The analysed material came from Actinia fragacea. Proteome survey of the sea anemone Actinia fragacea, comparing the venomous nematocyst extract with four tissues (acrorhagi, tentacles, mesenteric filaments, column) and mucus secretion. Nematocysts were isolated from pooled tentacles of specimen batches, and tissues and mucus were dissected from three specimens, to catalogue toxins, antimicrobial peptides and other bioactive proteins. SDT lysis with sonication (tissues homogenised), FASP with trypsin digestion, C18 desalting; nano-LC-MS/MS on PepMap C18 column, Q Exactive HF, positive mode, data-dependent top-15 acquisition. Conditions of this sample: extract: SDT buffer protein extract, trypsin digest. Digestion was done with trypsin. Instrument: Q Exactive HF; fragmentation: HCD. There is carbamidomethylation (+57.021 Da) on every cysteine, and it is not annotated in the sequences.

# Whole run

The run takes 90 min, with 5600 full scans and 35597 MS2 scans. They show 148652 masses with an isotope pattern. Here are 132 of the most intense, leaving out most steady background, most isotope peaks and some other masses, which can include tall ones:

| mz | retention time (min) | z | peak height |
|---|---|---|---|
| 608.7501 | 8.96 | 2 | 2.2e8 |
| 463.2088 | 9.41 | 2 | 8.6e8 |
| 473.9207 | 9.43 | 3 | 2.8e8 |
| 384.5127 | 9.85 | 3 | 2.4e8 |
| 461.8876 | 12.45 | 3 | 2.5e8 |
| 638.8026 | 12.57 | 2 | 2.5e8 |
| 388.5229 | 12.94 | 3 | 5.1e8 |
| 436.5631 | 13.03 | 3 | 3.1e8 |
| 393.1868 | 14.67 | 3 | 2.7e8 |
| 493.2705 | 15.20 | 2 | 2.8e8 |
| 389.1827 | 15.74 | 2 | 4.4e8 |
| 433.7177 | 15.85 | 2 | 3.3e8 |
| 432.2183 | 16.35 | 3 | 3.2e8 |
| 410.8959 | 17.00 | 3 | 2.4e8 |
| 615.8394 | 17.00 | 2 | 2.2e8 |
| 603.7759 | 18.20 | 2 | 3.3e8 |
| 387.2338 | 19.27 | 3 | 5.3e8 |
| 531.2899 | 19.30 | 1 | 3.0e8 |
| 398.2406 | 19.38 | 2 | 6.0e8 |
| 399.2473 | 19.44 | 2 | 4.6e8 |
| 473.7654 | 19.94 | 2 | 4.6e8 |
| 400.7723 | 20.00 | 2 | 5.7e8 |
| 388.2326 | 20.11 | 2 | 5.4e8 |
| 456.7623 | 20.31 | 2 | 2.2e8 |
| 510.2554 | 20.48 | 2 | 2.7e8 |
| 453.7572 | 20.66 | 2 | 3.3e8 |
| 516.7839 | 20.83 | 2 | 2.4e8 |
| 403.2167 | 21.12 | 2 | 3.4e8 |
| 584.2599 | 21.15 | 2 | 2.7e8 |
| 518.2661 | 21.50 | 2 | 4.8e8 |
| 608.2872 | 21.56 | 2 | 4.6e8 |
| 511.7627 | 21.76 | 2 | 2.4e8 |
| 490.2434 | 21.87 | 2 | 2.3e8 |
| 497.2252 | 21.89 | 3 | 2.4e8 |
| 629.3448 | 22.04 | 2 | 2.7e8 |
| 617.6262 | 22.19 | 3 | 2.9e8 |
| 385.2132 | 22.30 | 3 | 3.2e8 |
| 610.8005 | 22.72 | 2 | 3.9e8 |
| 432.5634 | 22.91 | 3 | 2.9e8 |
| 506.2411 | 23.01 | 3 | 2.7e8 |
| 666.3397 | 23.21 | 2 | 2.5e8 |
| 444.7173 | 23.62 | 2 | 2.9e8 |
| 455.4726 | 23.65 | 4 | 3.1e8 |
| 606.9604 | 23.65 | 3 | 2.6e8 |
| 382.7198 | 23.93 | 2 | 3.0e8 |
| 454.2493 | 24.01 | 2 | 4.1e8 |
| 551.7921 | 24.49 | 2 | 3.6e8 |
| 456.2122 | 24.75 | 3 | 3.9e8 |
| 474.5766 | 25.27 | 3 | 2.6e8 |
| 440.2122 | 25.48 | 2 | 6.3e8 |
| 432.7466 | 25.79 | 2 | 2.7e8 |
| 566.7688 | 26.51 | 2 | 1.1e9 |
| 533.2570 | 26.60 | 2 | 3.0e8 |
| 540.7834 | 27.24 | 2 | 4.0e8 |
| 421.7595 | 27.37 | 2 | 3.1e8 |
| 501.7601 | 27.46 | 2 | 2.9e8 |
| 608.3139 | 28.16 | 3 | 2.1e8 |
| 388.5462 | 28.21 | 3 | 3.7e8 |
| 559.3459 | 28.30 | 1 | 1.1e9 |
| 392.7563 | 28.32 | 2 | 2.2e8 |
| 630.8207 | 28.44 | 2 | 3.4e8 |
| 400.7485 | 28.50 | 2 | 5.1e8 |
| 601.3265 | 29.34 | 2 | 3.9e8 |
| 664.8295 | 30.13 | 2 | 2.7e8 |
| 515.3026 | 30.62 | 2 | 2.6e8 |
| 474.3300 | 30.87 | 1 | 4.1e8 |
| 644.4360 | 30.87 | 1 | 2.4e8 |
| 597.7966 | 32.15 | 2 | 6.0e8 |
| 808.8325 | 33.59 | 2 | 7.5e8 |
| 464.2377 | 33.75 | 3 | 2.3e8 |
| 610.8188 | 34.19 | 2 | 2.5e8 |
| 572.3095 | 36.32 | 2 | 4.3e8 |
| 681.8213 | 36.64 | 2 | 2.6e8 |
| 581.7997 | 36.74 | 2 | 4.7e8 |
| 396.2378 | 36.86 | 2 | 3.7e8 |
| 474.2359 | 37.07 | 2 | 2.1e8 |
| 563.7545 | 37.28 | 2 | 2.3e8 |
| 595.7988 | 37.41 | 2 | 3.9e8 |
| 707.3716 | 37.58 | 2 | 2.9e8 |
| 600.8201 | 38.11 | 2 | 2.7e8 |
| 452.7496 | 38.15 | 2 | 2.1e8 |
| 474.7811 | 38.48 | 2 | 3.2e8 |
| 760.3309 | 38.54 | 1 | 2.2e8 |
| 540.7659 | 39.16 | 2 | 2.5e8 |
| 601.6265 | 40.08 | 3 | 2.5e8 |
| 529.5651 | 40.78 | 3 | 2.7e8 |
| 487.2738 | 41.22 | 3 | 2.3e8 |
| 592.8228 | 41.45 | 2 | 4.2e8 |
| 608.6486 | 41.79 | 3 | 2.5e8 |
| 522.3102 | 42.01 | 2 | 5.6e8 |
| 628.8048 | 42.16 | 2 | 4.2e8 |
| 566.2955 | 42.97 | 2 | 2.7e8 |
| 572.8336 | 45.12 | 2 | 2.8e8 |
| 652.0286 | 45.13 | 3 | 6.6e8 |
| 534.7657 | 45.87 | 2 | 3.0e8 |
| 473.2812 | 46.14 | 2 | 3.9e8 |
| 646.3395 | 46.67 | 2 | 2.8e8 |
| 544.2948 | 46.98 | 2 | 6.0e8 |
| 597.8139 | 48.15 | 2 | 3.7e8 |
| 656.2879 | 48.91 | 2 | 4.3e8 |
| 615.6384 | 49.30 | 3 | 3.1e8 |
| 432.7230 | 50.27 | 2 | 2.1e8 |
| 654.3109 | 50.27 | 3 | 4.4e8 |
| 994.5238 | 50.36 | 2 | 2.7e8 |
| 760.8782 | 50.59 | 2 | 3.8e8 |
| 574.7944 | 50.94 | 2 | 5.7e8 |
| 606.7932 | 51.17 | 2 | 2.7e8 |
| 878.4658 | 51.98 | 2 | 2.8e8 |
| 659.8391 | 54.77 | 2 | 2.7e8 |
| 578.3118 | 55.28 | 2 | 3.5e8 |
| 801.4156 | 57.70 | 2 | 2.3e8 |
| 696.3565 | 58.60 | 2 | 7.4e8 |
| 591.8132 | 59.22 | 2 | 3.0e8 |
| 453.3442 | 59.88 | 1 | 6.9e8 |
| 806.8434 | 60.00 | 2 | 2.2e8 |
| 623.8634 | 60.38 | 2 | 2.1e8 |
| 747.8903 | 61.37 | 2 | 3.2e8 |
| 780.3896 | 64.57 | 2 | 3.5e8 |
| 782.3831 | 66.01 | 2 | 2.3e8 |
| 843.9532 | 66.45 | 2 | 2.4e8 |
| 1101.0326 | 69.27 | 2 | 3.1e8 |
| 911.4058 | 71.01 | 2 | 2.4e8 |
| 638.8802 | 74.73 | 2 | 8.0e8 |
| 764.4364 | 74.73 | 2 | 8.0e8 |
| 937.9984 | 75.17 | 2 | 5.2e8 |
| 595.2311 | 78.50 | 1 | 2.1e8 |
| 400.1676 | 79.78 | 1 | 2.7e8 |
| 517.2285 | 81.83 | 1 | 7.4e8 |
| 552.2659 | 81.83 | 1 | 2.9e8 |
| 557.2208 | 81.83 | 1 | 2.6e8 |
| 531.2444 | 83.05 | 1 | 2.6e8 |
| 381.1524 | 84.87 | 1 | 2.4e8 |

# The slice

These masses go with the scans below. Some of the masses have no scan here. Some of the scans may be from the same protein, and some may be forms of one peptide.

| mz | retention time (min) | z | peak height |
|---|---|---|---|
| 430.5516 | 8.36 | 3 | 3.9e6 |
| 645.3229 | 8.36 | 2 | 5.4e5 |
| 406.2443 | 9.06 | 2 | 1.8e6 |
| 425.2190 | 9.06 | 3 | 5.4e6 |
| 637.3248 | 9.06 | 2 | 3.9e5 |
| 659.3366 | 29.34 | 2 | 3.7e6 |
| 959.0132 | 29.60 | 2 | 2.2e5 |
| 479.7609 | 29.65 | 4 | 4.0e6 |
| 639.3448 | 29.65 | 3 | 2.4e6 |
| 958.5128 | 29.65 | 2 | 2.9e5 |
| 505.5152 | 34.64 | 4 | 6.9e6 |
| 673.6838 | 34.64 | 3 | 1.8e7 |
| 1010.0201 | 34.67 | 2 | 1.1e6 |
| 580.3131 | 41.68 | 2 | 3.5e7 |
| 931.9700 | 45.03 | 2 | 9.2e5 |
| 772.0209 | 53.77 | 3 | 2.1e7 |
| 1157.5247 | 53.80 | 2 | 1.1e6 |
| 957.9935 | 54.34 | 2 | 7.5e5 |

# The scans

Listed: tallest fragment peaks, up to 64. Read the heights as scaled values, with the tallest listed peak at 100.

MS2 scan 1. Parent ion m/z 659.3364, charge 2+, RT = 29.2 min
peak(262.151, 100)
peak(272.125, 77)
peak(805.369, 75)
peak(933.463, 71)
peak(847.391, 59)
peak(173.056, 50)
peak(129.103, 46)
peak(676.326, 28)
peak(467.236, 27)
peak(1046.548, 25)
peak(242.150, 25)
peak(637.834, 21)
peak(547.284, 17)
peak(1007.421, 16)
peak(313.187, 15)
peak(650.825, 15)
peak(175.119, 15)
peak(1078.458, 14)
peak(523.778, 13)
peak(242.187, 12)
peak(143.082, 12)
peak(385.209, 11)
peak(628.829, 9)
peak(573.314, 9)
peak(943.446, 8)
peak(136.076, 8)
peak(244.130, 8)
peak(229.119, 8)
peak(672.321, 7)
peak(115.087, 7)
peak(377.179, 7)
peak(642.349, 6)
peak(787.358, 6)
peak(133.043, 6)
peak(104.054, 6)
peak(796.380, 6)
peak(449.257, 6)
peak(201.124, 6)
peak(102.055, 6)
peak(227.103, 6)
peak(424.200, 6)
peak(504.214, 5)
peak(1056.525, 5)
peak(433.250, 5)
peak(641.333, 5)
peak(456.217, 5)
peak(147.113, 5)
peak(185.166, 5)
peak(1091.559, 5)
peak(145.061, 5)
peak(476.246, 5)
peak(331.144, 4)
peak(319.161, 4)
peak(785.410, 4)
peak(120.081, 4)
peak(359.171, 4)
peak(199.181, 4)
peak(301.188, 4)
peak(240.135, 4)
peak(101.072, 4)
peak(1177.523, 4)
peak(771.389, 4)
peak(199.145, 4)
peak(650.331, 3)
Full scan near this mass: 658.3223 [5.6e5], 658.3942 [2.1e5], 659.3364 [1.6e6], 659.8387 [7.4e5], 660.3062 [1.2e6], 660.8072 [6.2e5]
Top candidate: [Carbamyl]-EVIKEEAVDSR
P(correct): 90%
Identified fragments: y1 = 175.119 | y2 = 262.151 | y3 = 377.179 | y4 = 476.246 | y5 = 547.284 | y6 = 676.326 | y7 = 805.369 | y8 = 933.463 | y8++ = 467.236 | y9 = 1046.548 | y9++ = 523.778 | y10++ = 573.314 | b1 = 173.056 | b2 = 272.125 | b3 = 385.209 | b5 = 642.349 | b6 = 771.389 | b9 = 1056.525 | y3-H2O = 359.171 | y7-H2O = 787.358 | a1 = 145.061 | a2 = 244.130 | precursor-H2O++ = 650.331 | precursor-NH3++ = 650.825 | int(IK) = 242.187 | Imm-E = 102.055

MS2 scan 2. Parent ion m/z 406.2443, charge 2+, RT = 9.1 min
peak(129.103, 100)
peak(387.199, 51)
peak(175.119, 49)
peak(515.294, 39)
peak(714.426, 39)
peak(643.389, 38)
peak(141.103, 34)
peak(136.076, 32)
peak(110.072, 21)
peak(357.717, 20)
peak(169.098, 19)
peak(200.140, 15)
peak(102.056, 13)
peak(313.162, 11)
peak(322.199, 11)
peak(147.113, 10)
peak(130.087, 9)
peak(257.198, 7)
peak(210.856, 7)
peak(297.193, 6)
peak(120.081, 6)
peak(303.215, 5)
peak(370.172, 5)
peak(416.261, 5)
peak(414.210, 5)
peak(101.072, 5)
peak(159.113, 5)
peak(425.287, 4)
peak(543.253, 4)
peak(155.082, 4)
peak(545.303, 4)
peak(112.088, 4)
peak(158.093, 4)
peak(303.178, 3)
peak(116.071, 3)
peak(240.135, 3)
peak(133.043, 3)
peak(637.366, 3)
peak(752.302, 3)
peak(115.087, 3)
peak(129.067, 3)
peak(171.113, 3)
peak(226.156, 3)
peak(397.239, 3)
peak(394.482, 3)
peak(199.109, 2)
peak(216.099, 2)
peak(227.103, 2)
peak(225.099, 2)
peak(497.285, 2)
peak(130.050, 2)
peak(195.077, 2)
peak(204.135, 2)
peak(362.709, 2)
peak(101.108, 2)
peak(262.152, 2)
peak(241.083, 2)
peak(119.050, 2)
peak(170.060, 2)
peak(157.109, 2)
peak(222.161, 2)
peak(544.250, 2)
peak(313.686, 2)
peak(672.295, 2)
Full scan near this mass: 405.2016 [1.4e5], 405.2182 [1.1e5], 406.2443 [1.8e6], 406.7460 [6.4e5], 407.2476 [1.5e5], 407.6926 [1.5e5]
Top candidate: PAKKPDR
P(correct): 98%
Identified fragments: y1 = 175.119 | y3 = 387.199 | y4 = 515.294 | y5 = 643.389 | y5++ = 322.199 | y6 = 714.426 | y6++ = 357.717 | b2 = 169.098 | b3 = 297.193 | b4 = 425.287 | b6 = 637.366 | y1-H2O = 157.109 | y1-NH3 = 158.093 | y3-NH3 = 370.172 | y4-H2O = 497.285 | y5-NH3++ = 313.686 | a2 = 141.103 | precursor-H2O++ = 397.239 | int(AK) = 200.140 | int(KP) = 226.156 | int(KK) = 257.198 | Imm-K = 101.108 | Imm-R-NH3 = 112.088

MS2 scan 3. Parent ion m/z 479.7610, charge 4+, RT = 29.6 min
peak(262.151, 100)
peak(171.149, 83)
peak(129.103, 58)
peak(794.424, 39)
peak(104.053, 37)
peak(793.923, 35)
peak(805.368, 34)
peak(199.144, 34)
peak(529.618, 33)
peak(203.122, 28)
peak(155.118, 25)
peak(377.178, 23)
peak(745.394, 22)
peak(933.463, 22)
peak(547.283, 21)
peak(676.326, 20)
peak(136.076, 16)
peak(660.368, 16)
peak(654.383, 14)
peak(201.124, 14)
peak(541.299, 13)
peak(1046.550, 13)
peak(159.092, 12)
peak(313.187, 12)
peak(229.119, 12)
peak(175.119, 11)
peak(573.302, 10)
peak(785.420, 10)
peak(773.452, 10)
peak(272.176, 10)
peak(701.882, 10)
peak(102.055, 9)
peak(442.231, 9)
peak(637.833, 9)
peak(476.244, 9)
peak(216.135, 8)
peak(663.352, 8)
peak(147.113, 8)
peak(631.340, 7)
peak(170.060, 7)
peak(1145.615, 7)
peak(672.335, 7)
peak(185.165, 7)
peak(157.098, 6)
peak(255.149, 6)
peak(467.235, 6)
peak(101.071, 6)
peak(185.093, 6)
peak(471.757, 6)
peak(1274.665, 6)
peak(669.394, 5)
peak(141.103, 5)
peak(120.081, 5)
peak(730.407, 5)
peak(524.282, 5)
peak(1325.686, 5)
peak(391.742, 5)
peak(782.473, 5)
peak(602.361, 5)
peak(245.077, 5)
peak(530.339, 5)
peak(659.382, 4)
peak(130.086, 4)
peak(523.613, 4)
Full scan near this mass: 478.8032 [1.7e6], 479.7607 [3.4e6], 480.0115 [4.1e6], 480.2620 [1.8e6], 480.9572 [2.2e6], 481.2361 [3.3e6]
Compared with scan 1, this peptide measures about 598.36 Da heavier. Recurring here: scan 1's y3, y4, y5, y6, y7, y8, y8++ and y9.
Top candidate: VVMPSKEVIKEEAVDSR
P(correct): 99%
Identified fragments: y1 = 175.119 | y2 = 262.151 | y3 = 377.178 | y4 = 476.244 | y5 = 547.283 | y6 = 676.326 | y7 = 805.368 | y8 = 933.463 | y8++ = 467.235 | y9 = 1046.550 | y10 = 1145.615 | y11 = 1274.665 | y11++ = 637.833 | y12++ = 701.882 | y13++ = 745.394 | y14++ = 793.923 | y14+++ = 529.618 | b2 = 199.144 | a2 = 171.149 | int(PS-CO) = 157.098 | int(PS) = 185.093 | int(EV-CO) = 201.124 | int(SK) = 216.135 | int(EV) = 229.119 | int(PSK) = 313.187 | int(PSKE) = 442.231 | int(PSKEV) = 541.299 | int(PSKEVI) = 654.383 | Imm-E = 102.055 | Imm-M = 104.053 | y14++ 13C = 794.424

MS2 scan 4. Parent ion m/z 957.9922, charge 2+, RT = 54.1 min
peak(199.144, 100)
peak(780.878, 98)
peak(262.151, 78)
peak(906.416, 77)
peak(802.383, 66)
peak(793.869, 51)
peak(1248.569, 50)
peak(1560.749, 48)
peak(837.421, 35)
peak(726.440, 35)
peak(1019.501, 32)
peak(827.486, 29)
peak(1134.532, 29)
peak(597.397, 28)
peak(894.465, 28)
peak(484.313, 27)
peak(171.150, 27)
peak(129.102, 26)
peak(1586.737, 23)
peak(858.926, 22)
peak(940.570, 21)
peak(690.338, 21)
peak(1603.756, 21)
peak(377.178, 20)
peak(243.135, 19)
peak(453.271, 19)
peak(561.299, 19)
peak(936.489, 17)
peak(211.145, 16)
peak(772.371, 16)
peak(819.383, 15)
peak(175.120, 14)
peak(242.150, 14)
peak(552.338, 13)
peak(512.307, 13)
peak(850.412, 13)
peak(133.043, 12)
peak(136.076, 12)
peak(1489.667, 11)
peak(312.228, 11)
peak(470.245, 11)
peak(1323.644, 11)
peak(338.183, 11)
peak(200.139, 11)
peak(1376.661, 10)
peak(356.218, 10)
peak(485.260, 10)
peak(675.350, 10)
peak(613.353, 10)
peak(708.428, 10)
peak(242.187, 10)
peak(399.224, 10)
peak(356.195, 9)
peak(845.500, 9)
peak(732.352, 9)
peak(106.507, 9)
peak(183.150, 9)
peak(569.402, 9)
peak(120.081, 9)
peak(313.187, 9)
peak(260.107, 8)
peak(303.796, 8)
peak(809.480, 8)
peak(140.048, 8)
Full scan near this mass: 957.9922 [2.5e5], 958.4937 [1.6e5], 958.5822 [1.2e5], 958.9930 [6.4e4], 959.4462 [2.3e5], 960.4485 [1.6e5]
Top candidate: VVLP[Oxidation]SKNDINEEAIDSR
P(correct): 70%
Identified fragments: y1 = 175.120 | y2 = 262.151 | y3 = 377.178 | y5 = 561.299 | y6 = 690.338 | y7 = 819.383 | y14 = 1603.756 | y14++ = 802.383 | y15++ = 858.926 | b2 = 199.144 | b3 = 312.228 | b5 = 512.307 | y14-NH3 = 1586.737 | y14-NH3++ = 793.869 | y15-NH3++ = 850.412 | a2 = 171.150 | a5 = 484.313

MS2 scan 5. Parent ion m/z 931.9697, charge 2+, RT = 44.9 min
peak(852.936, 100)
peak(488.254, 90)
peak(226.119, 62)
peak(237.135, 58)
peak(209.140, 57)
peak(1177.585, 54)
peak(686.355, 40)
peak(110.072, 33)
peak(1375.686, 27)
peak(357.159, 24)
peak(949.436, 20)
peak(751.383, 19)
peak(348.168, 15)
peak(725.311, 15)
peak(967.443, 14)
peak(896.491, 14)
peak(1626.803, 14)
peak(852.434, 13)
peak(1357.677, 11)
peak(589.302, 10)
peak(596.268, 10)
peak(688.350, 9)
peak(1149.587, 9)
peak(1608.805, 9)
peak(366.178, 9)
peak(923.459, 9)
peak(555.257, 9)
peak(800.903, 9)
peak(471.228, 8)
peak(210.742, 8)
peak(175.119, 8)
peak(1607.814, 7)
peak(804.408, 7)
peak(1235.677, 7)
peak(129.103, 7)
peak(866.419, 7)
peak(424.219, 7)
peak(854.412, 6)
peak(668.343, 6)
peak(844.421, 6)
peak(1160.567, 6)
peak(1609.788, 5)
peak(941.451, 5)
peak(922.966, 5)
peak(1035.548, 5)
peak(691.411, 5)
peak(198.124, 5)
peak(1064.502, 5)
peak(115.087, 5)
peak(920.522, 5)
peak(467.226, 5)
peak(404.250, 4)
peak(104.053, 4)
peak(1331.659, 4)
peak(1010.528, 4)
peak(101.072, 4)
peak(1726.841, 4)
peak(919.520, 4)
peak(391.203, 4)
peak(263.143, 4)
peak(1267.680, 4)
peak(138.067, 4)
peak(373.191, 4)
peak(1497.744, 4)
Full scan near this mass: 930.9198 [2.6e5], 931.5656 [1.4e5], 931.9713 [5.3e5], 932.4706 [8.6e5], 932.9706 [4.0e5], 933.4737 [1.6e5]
Top candidate: HVETEEKNPLPTPQML
P(correct): 99%
Identified fragments: y2 = 263.143 | y3 = 391.203 | y4 = 488.254 | y5 = 589.302 | y6 = 686.355 | y8 = 896.491 | y9 = 1010.528 | y11 = 1267.680 | y14 = 1626.803 | b2 = 237.135 | b3 = 366.178 | b4 = 467.226 | b5 = 596.268 | b6 = 725.311 | b8 = 967.443 | b9 = 1064.502 | b10 = 1177.585 | b12 = 1375.686 | b12++ = 688.350 | b14++ = 800.903 | b15++ = 866.419 | y3-H2O = 373.191 | y4-NH3 = 471.228 | y6-H2O = 668.343 | y14-H2O = 1608.805 | y14-NH3 = 1609.788 | b3-H2O = 348.168 | b8-H2O = 949.436 | b10-NH3 = 1160.567 | b12-H2O = 1357.677 | a2 = 209.140 | a10 = 1149.587 | precursor-H2O++ = 922.966 | precursor-NH3++ = 923.459 | int(PQ-CO) = 198.124 | int(PQ) = 226.119 | int(PQM) = 357.159 | int(PTPQ) = 424.219 | int(PTPQM) = 555.257 | Imm-Q = 101.072 | Imm-M = 104.053 | Imm-H = 110.072

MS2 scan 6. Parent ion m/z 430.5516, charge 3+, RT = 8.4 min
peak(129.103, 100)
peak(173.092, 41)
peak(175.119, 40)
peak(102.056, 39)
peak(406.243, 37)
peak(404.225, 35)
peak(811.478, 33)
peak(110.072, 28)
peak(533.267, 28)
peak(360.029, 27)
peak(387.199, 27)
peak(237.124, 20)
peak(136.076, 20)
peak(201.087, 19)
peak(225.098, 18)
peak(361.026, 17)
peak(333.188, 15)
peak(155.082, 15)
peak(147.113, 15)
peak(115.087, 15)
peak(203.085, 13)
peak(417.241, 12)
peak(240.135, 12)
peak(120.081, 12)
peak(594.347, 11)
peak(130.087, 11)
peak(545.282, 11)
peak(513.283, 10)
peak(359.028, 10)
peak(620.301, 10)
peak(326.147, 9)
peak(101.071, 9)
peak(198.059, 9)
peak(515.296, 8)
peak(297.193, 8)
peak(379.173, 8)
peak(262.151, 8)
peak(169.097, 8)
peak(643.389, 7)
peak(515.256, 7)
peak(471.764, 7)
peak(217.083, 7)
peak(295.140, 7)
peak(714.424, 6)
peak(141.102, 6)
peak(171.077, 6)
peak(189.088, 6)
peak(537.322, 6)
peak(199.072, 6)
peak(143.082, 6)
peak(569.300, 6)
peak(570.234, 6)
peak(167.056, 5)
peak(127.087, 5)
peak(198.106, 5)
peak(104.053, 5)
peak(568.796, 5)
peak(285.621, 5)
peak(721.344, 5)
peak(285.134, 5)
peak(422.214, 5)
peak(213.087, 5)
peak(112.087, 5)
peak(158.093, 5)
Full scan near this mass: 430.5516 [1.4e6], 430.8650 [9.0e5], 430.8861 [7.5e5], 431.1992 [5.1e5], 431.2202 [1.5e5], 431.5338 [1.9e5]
Compared with scan 2, this peptide measures about 478.16 Da heavier. Shared peaks include scan 2's y1, y3, y4, y5 and y6.
Top candidate: AEM[Oxidation]MPAKKPDR
P(correct): 90%
Other contenders: AEMM[Oxidation]PAKKPDR (10%)
Identified fragments for the first candidate: y1 = 175.119 | y3 = 387.199 | y4 = 515.296 | y5 = 643.389 | y6 = 714.424 | y7 = 811.478 | y7++ = 406.243 | y8++ = 471.764 | y9++ = 545.282 | b2 = 201.087 | y1-NH3 = 158.093 | y9-CH4SO++ = 513.283 | b7-H2O++ = 379.173 | a2 = 173.092 | int(PAK) = 297.193 | Imm-E = 102.056 | Imm-M = 104.053 | Imm-R-NH3 = 112.087

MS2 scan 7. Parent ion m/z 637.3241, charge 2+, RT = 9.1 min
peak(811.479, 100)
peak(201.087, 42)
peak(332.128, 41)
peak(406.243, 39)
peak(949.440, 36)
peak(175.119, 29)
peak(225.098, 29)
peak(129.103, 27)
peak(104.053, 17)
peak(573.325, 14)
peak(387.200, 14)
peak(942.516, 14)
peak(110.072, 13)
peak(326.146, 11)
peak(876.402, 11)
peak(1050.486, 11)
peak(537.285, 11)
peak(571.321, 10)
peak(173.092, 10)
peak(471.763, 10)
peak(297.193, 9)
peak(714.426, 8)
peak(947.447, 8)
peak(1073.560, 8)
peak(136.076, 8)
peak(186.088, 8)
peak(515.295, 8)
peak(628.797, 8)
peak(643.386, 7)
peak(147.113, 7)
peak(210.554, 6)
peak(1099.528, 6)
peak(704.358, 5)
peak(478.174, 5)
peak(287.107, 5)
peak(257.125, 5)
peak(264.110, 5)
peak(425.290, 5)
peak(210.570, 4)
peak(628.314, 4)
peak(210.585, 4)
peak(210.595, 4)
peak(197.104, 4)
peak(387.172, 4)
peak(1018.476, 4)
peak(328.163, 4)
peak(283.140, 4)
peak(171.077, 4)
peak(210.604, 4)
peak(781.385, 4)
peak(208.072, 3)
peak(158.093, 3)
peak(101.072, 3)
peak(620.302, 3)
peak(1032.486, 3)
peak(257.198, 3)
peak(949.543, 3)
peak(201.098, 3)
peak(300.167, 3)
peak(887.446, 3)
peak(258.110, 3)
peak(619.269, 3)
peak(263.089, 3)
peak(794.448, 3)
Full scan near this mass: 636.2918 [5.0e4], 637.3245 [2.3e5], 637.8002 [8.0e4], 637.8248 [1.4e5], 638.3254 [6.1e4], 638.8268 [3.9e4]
Relative to scan 6, this peptide measures about 16.00 Da lighter. Shared peaks include scan 6's y1, y3, y4, y5, y6, y7, y7++ and y8++. Moved by the same mass, divided by the ion's charge: scan 6's y9++ to 537.285.
Top candidate: AEMMPAKKPDR
P(correct): 99%
Identified fragments: y1 = 175.119 | y3 = 387.200 | y4 = 515.295 | y5 = 643.386 | y6 = 714.426 | y7 = 811.479 | y7++ = 406.243 | y8 = 942.516 | y8++ = 471.763 | y9 = 1073.560 | y9++ = 537.285 | b2 = 201.087 | b3 = 332.128 | b8 = 887.446 | b10 = 1099.528 | y1-NH3 = 158.093 | y7-NH3 = 794.448 | a2 = 173.092 | precursor-H2O++ = 628.314 | int(KK) = 257.198 | int(MM) = 263.089 | int(PAK) = 297.193 | int(PAKK) = 425.290 | Imm-M = 104.053

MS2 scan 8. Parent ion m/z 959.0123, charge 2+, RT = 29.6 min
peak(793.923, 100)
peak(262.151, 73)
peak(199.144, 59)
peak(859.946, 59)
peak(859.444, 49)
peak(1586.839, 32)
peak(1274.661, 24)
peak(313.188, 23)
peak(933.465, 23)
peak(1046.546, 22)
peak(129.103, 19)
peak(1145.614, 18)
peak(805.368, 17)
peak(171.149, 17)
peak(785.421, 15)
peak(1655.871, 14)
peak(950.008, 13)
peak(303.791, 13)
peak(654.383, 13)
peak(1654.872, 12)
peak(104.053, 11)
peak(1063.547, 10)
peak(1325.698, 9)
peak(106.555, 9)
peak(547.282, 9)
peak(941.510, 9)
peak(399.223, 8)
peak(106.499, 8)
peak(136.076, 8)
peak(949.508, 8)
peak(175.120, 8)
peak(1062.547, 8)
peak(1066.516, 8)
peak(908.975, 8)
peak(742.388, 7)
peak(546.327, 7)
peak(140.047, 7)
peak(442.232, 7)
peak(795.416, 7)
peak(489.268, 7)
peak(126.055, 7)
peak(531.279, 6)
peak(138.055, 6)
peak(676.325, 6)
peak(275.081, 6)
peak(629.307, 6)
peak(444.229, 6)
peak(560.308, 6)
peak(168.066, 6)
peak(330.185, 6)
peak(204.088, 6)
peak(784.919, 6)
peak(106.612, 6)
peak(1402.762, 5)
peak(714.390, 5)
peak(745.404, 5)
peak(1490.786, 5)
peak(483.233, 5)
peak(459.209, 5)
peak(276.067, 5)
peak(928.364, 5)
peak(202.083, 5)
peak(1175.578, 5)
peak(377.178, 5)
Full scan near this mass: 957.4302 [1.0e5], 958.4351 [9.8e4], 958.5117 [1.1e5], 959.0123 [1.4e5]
Top candidate: VVMPSKEVIKEEAVDSR at M+1
P(correct): 99%
Identified fragments: y1 = 175.120 | y2 = 262.151 | y3 = 377.178 | y5 = 547.282 | y6 = 676.325 | y7 = 805.368 | y8 = 933.465 | y9 = 1046.546 | y10 = 1145.614 | y11 = 1274.661 | y12 = 1402.762 | y13++ = 745.404 | y14 = 1586.839 | y14++ = 793.923 | y15++ = 859.444 | y16++ = 908.975 | b2 = 199.144 | b3 = 330.185 | b15 = 1654.872 | y14-H2O++ = 784.919 | a2 = 171.149 | precursor-H2O++ = 949.508 | precursor-NH3++ = 950.008 | int(PSK) = 313.188 | int(PSKE) = 442.232 | int(MPSK) = 444.229 | int(PSKEVI) = 654.383 | Imm-M = 104.053 | y14-H2O++ 13C = 785.421 | y15++ 13C = 859.946 | b15 13C = 1655.871

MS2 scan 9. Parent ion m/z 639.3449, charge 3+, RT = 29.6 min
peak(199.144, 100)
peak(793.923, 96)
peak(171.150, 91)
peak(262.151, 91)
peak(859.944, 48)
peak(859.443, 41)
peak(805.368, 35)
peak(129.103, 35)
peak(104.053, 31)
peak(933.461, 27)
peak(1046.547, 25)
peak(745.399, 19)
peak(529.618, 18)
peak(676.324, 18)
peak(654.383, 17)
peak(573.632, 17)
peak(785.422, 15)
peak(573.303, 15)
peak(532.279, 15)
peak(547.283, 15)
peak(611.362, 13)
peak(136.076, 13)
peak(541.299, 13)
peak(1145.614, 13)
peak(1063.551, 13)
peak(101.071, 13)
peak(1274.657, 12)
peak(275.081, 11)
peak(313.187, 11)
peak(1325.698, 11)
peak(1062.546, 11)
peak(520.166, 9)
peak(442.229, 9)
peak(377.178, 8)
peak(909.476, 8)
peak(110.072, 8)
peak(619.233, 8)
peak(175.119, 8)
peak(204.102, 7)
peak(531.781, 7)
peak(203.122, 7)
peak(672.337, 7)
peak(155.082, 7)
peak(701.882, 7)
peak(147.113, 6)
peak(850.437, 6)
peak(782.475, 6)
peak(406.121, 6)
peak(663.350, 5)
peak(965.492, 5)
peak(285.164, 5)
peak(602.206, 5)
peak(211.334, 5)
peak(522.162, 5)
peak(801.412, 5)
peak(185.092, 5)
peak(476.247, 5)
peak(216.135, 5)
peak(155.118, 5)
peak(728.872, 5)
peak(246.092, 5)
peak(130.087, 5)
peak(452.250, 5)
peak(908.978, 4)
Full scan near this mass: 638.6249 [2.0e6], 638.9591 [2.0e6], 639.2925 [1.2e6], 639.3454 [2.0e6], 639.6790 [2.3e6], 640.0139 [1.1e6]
The same neutral mass as scan 3, at another charge and at about the same time. Recurring here: scan 3's y8, y9, y10, y11, y12++, y13++, y14++ and y14+++.
Top candidate: VVMPSKEVIKEEAVDSR
P(correct): 99%
Identified fragments: y1 = 175.119 | y2 = 262.151 | y3 = 377.178 | y4 = 476.247 | y5 = 547.283 | y6 = 676.324 | y7 = 805.368 | y8 = 933.461 | y9 = 1046.547 | y10 = 1145.614 | y11 = 1274.657 | y12++ = 701.882 | y13++ = 745.399 | y14++ = 793.923 | y14+++ = 529.618 | y15++ = 859.443 | y16++ = 908.978 | b2 = 199.144 | y15-H2O++ = 850.437 | a2 = 171.150 | int(PS) = 185.092 | int(SK) = 216.135 | int(PSK) = 313.187 | int(PSKE) = 442.229 | int(PSKEV) = 541.299 | int(PSKEVI) = 654.383 | Imm-M = 104.053 | y15++ 13C = 859.944 | y16++ 13C = 909.476

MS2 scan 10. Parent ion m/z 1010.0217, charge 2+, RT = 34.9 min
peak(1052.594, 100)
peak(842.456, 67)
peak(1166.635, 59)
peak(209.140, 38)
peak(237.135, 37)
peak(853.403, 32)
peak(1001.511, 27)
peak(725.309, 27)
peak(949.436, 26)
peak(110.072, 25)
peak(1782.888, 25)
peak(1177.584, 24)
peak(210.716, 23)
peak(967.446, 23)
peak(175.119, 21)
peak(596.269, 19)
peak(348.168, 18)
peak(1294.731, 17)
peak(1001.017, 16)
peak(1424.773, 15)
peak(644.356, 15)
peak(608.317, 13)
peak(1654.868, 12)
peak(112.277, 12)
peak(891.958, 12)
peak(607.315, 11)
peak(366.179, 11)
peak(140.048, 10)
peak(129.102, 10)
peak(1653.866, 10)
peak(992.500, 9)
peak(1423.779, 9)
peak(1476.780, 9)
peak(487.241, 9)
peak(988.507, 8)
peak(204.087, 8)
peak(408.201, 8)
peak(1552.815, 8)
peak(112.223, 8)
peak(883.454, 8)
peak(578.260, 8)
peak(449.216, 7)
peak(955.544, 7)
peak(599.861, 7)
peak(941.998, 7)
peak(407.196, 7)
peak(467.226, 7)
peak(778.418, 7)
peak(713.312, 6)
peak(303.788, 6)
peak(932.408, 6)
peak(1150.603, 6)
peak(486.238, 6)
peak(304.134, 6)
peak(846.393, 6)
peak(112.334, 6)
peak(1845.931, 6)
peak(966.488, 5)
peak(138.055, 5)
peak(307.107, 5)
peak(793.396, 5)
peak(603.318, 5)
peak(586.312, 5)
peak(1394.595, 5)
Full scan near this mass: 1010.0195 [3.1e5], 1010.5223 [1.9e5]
Relative to scan 5, the neutral mass is about 156.10 Da heavier. Shared peaks include that scan's b2, b3, b4, b5, b6, b8 and b10. Shifted by that mass: scan 5's y4 to 644.356 (y5 here), y6 to 842.456 (y7 here), y8 to 1052.594 (y9 here), y9 to 1166.635 (y10 here), y11 to 1423.779 (y12 here).
Top candidate: HVETEEKNPLPTPQMLR
P(correct): 99%
Identified fragments: y1 = 175.119 | y5 = 644.356 | y7 = 842.456 | y8 = 955.544 | y9 = 1052.594 | y10 = 1166.635 | y11 = 1294.731 | y12 = 1423.779 | y13 = 1552.815 | y14 = 1653.866 | y15++ = 891.958 | b2 = 237.135 | b3 = 366.179 | b4 = 467.226 | b5 = 596.269 | b6 = 725.309 | b7 = 853.403 | b8 = 967.446 | b10 = 1177.584 | b3-H2O = 348.168 | b4-H2O = 449.216 | b5-H2O = 578.260 | b8-H2O = 949.436 | a2 = 209.140 | precursor-H2O++ = 1001.017 | precursor-NH3++ = 1001.511 | Imm-H = 110.072 | y12 13C = 1424.773 | y14 13C = 1654.868

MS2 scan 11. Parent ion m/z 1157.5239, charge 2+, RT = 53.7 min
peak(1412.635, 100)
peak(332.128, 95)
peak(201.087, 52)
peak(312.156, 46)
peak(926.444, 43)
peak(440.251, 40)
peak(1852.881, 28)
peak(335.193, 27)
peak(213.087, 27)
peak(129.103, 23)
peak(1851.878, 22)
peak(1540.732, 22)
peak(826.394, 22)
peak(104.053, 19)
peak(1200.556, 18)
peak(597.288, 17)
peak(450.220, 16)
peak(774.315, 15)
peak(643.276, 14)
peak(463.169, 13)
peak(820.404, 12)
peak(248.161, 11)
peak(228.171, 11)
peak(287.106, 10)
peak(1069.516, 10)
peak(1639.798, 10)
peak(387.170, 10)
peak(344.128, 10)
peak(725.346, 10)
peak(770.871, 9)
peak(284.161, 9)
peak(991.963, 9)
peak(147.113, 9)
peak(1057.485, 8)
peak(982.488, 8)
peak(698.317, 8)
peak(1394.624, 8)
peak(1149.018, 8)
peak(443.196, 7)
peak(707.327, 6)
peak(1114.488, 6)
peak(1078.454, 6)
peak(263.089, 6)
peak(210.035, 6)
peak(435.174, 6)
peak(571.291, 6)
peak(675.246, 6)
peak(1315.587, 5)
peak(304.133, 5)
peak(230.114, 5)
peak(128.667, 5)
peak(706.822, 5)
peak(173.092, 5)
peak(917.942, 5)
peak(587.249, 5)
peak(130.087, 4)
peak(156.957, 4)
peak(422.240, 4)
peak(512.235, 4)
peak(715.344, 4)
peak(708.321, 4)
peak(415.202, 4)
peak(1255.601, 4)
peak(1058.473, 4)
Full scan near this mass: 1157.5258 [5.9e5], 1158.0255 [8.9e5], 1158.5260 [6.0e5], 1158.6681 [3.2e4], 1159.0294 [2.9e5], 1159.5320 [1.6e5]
Top candidate: AEMMPDVKPDMSGVTQFDSTK
P(correct): 99%
Identified fragments: y1 = 147.113 | y2 = 248.161 | y3 = 335.193 | y4 = 450.220 | y5 = 597.288 | y6 = 725.346 | y7 = 826.394 | y9 = 982.488 | y10 = 1069.516 | y11 = 1200.556 | y12 = 1315.587 | y13 = 1412.635 | y13++ = 706.822 | y14 = 1540.732 | y14++ = 770.871 | y15 = 1639.798 | y15++ = 820.404 | y17 = 1851.878 | y17++ = 926.444 | y18++ = 991.963 | y19++ = 1057.485 | b2 = 201.087 | b3 = 332.128 | b4 = 463.169 | b6 = 675.246 | b7 = 774.315 | b10 = 1114.488 | y1-H2O = 129.103 | y1-NH3 = 130.087 | y6-NH3 = 708.321 | y13-H2O = 1394.624 | a2 = 173.092 | a3 = 304.133 | a4 = 435.174 | precursor-NH3++ = 1149.018 | int(PD) = 213.087 | int(VK) = 228.171 | int(TQ) = 230.114 | int(MM) = 263.089 | int(PDV) = 312.156 | int(MPD) = 344.128 | int(PDVK) = 440.251 | int(MPDV) = 443.196 | int(PDMSGV) = 587.249 | Imm-M = 104.053 | y13++ 13C = 707.327 | y17 13C = 1852.881

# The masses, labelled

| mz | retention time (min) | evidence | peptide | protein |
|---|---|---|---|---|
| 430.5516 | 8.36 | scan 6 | AEM[Oxidation]MPAKKPDR (site uncertain) | Microtubule-associated protein futsch-like (A0A6P8ICI1) |
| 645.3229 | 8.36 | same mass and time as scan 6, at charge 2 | AEM[Oxidation]MPAKKPDR (site uncertain) | Microtubule-associated protein futsch-like (A0A6P8ICI1) |
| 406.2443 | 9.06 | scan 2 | PAKKPDR | Microtubule-associated protein futsch-like (A0A6P8ICI1) |
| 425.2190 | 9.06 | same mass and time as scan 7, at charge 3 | AEMMPAKKPDR | Microtubule-associated protein futsch-like (A0A6P8ICI1) |
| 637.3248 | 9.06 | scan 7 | AEMMPAKKPDR | Microtubule-associated protein futsch-like (A0A6P8ICI1) |
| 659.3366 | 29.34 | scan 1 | [Carbamyl]-EVIKEEAVDSR | Microtubule-associated protein futsch-like (A0A6P8ICI1) |
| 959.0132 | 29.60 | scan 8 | VVMPSKEVIKEEAVDSR at M+1 | Microtubule-associated protein futsch-like (A0A6P8ICI1) |
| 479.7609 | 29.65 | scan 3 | VVMPSKEVIKEEAVDSR | Microtubule-associated protein futsch-like (A0A6P8ICI1) |
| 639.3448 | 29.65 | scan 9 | VVMPSKEVIKEEAVDSR | Microtubule-associated protein futsch-like (A0A6P8ICI1) |
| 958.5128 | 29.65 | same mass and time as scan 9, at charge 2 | VVMPSKEVIKEEAVDSR | Microtubule-associated protein futsch-like (A0A6P8ICI1) |
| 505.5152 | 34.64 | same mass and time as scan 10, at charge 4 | HVETEEKNPLPTPQMLR | Microtubule-associated protein futsch-like (A0A6P8ICI1) |
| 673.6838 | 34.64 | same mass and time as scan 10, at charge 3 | HVETEEKNPLPTPQMLR | Microtubule-associated protein futsch-like (A0A6P8ICI1) |
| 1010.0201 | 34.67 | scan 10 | HVETEEKNPLPTPQMLR | Microtubule-associated protein futsch-like (A0A6P8ICI1) |
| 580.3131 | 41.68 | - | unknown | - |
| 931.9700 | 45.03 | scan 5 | HVETEEKNPLPTPQML | Microtubule-associated protein futsch-like (A0A6P8ICI1) |
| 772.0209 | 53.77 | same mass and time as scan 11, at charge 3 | AEMMPDVKPDMSGVTQFDSTK | Microtubule-associated protein futsch-like (A0A6P8ICI1) |
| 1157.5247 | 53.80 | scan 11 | AEMMPDVKPDMSGVTQFDSTK | Microtubule-associated protein futsch-like (A0A6P8ICI1) |
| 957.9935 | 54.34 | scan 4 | VVLP[Oxidation]SKNDINEEAIDSR (uncertain) | Microtubule-associated protein futsch-like (A0A6P8ICI1), if the peptide is right |

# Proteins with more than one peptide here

- Scans 1, 2, 3, 5, 6, 7, 8, 9, 10 and 11: 7 peptides of Microtubule-associated protein futsch-like (LOC116298974, A0A6P8ICI1, Actinia tenebrosa). These scans cover residues 115-135, 145-161 and 174-201 of its 348 residues. Scan 4 may belong here too.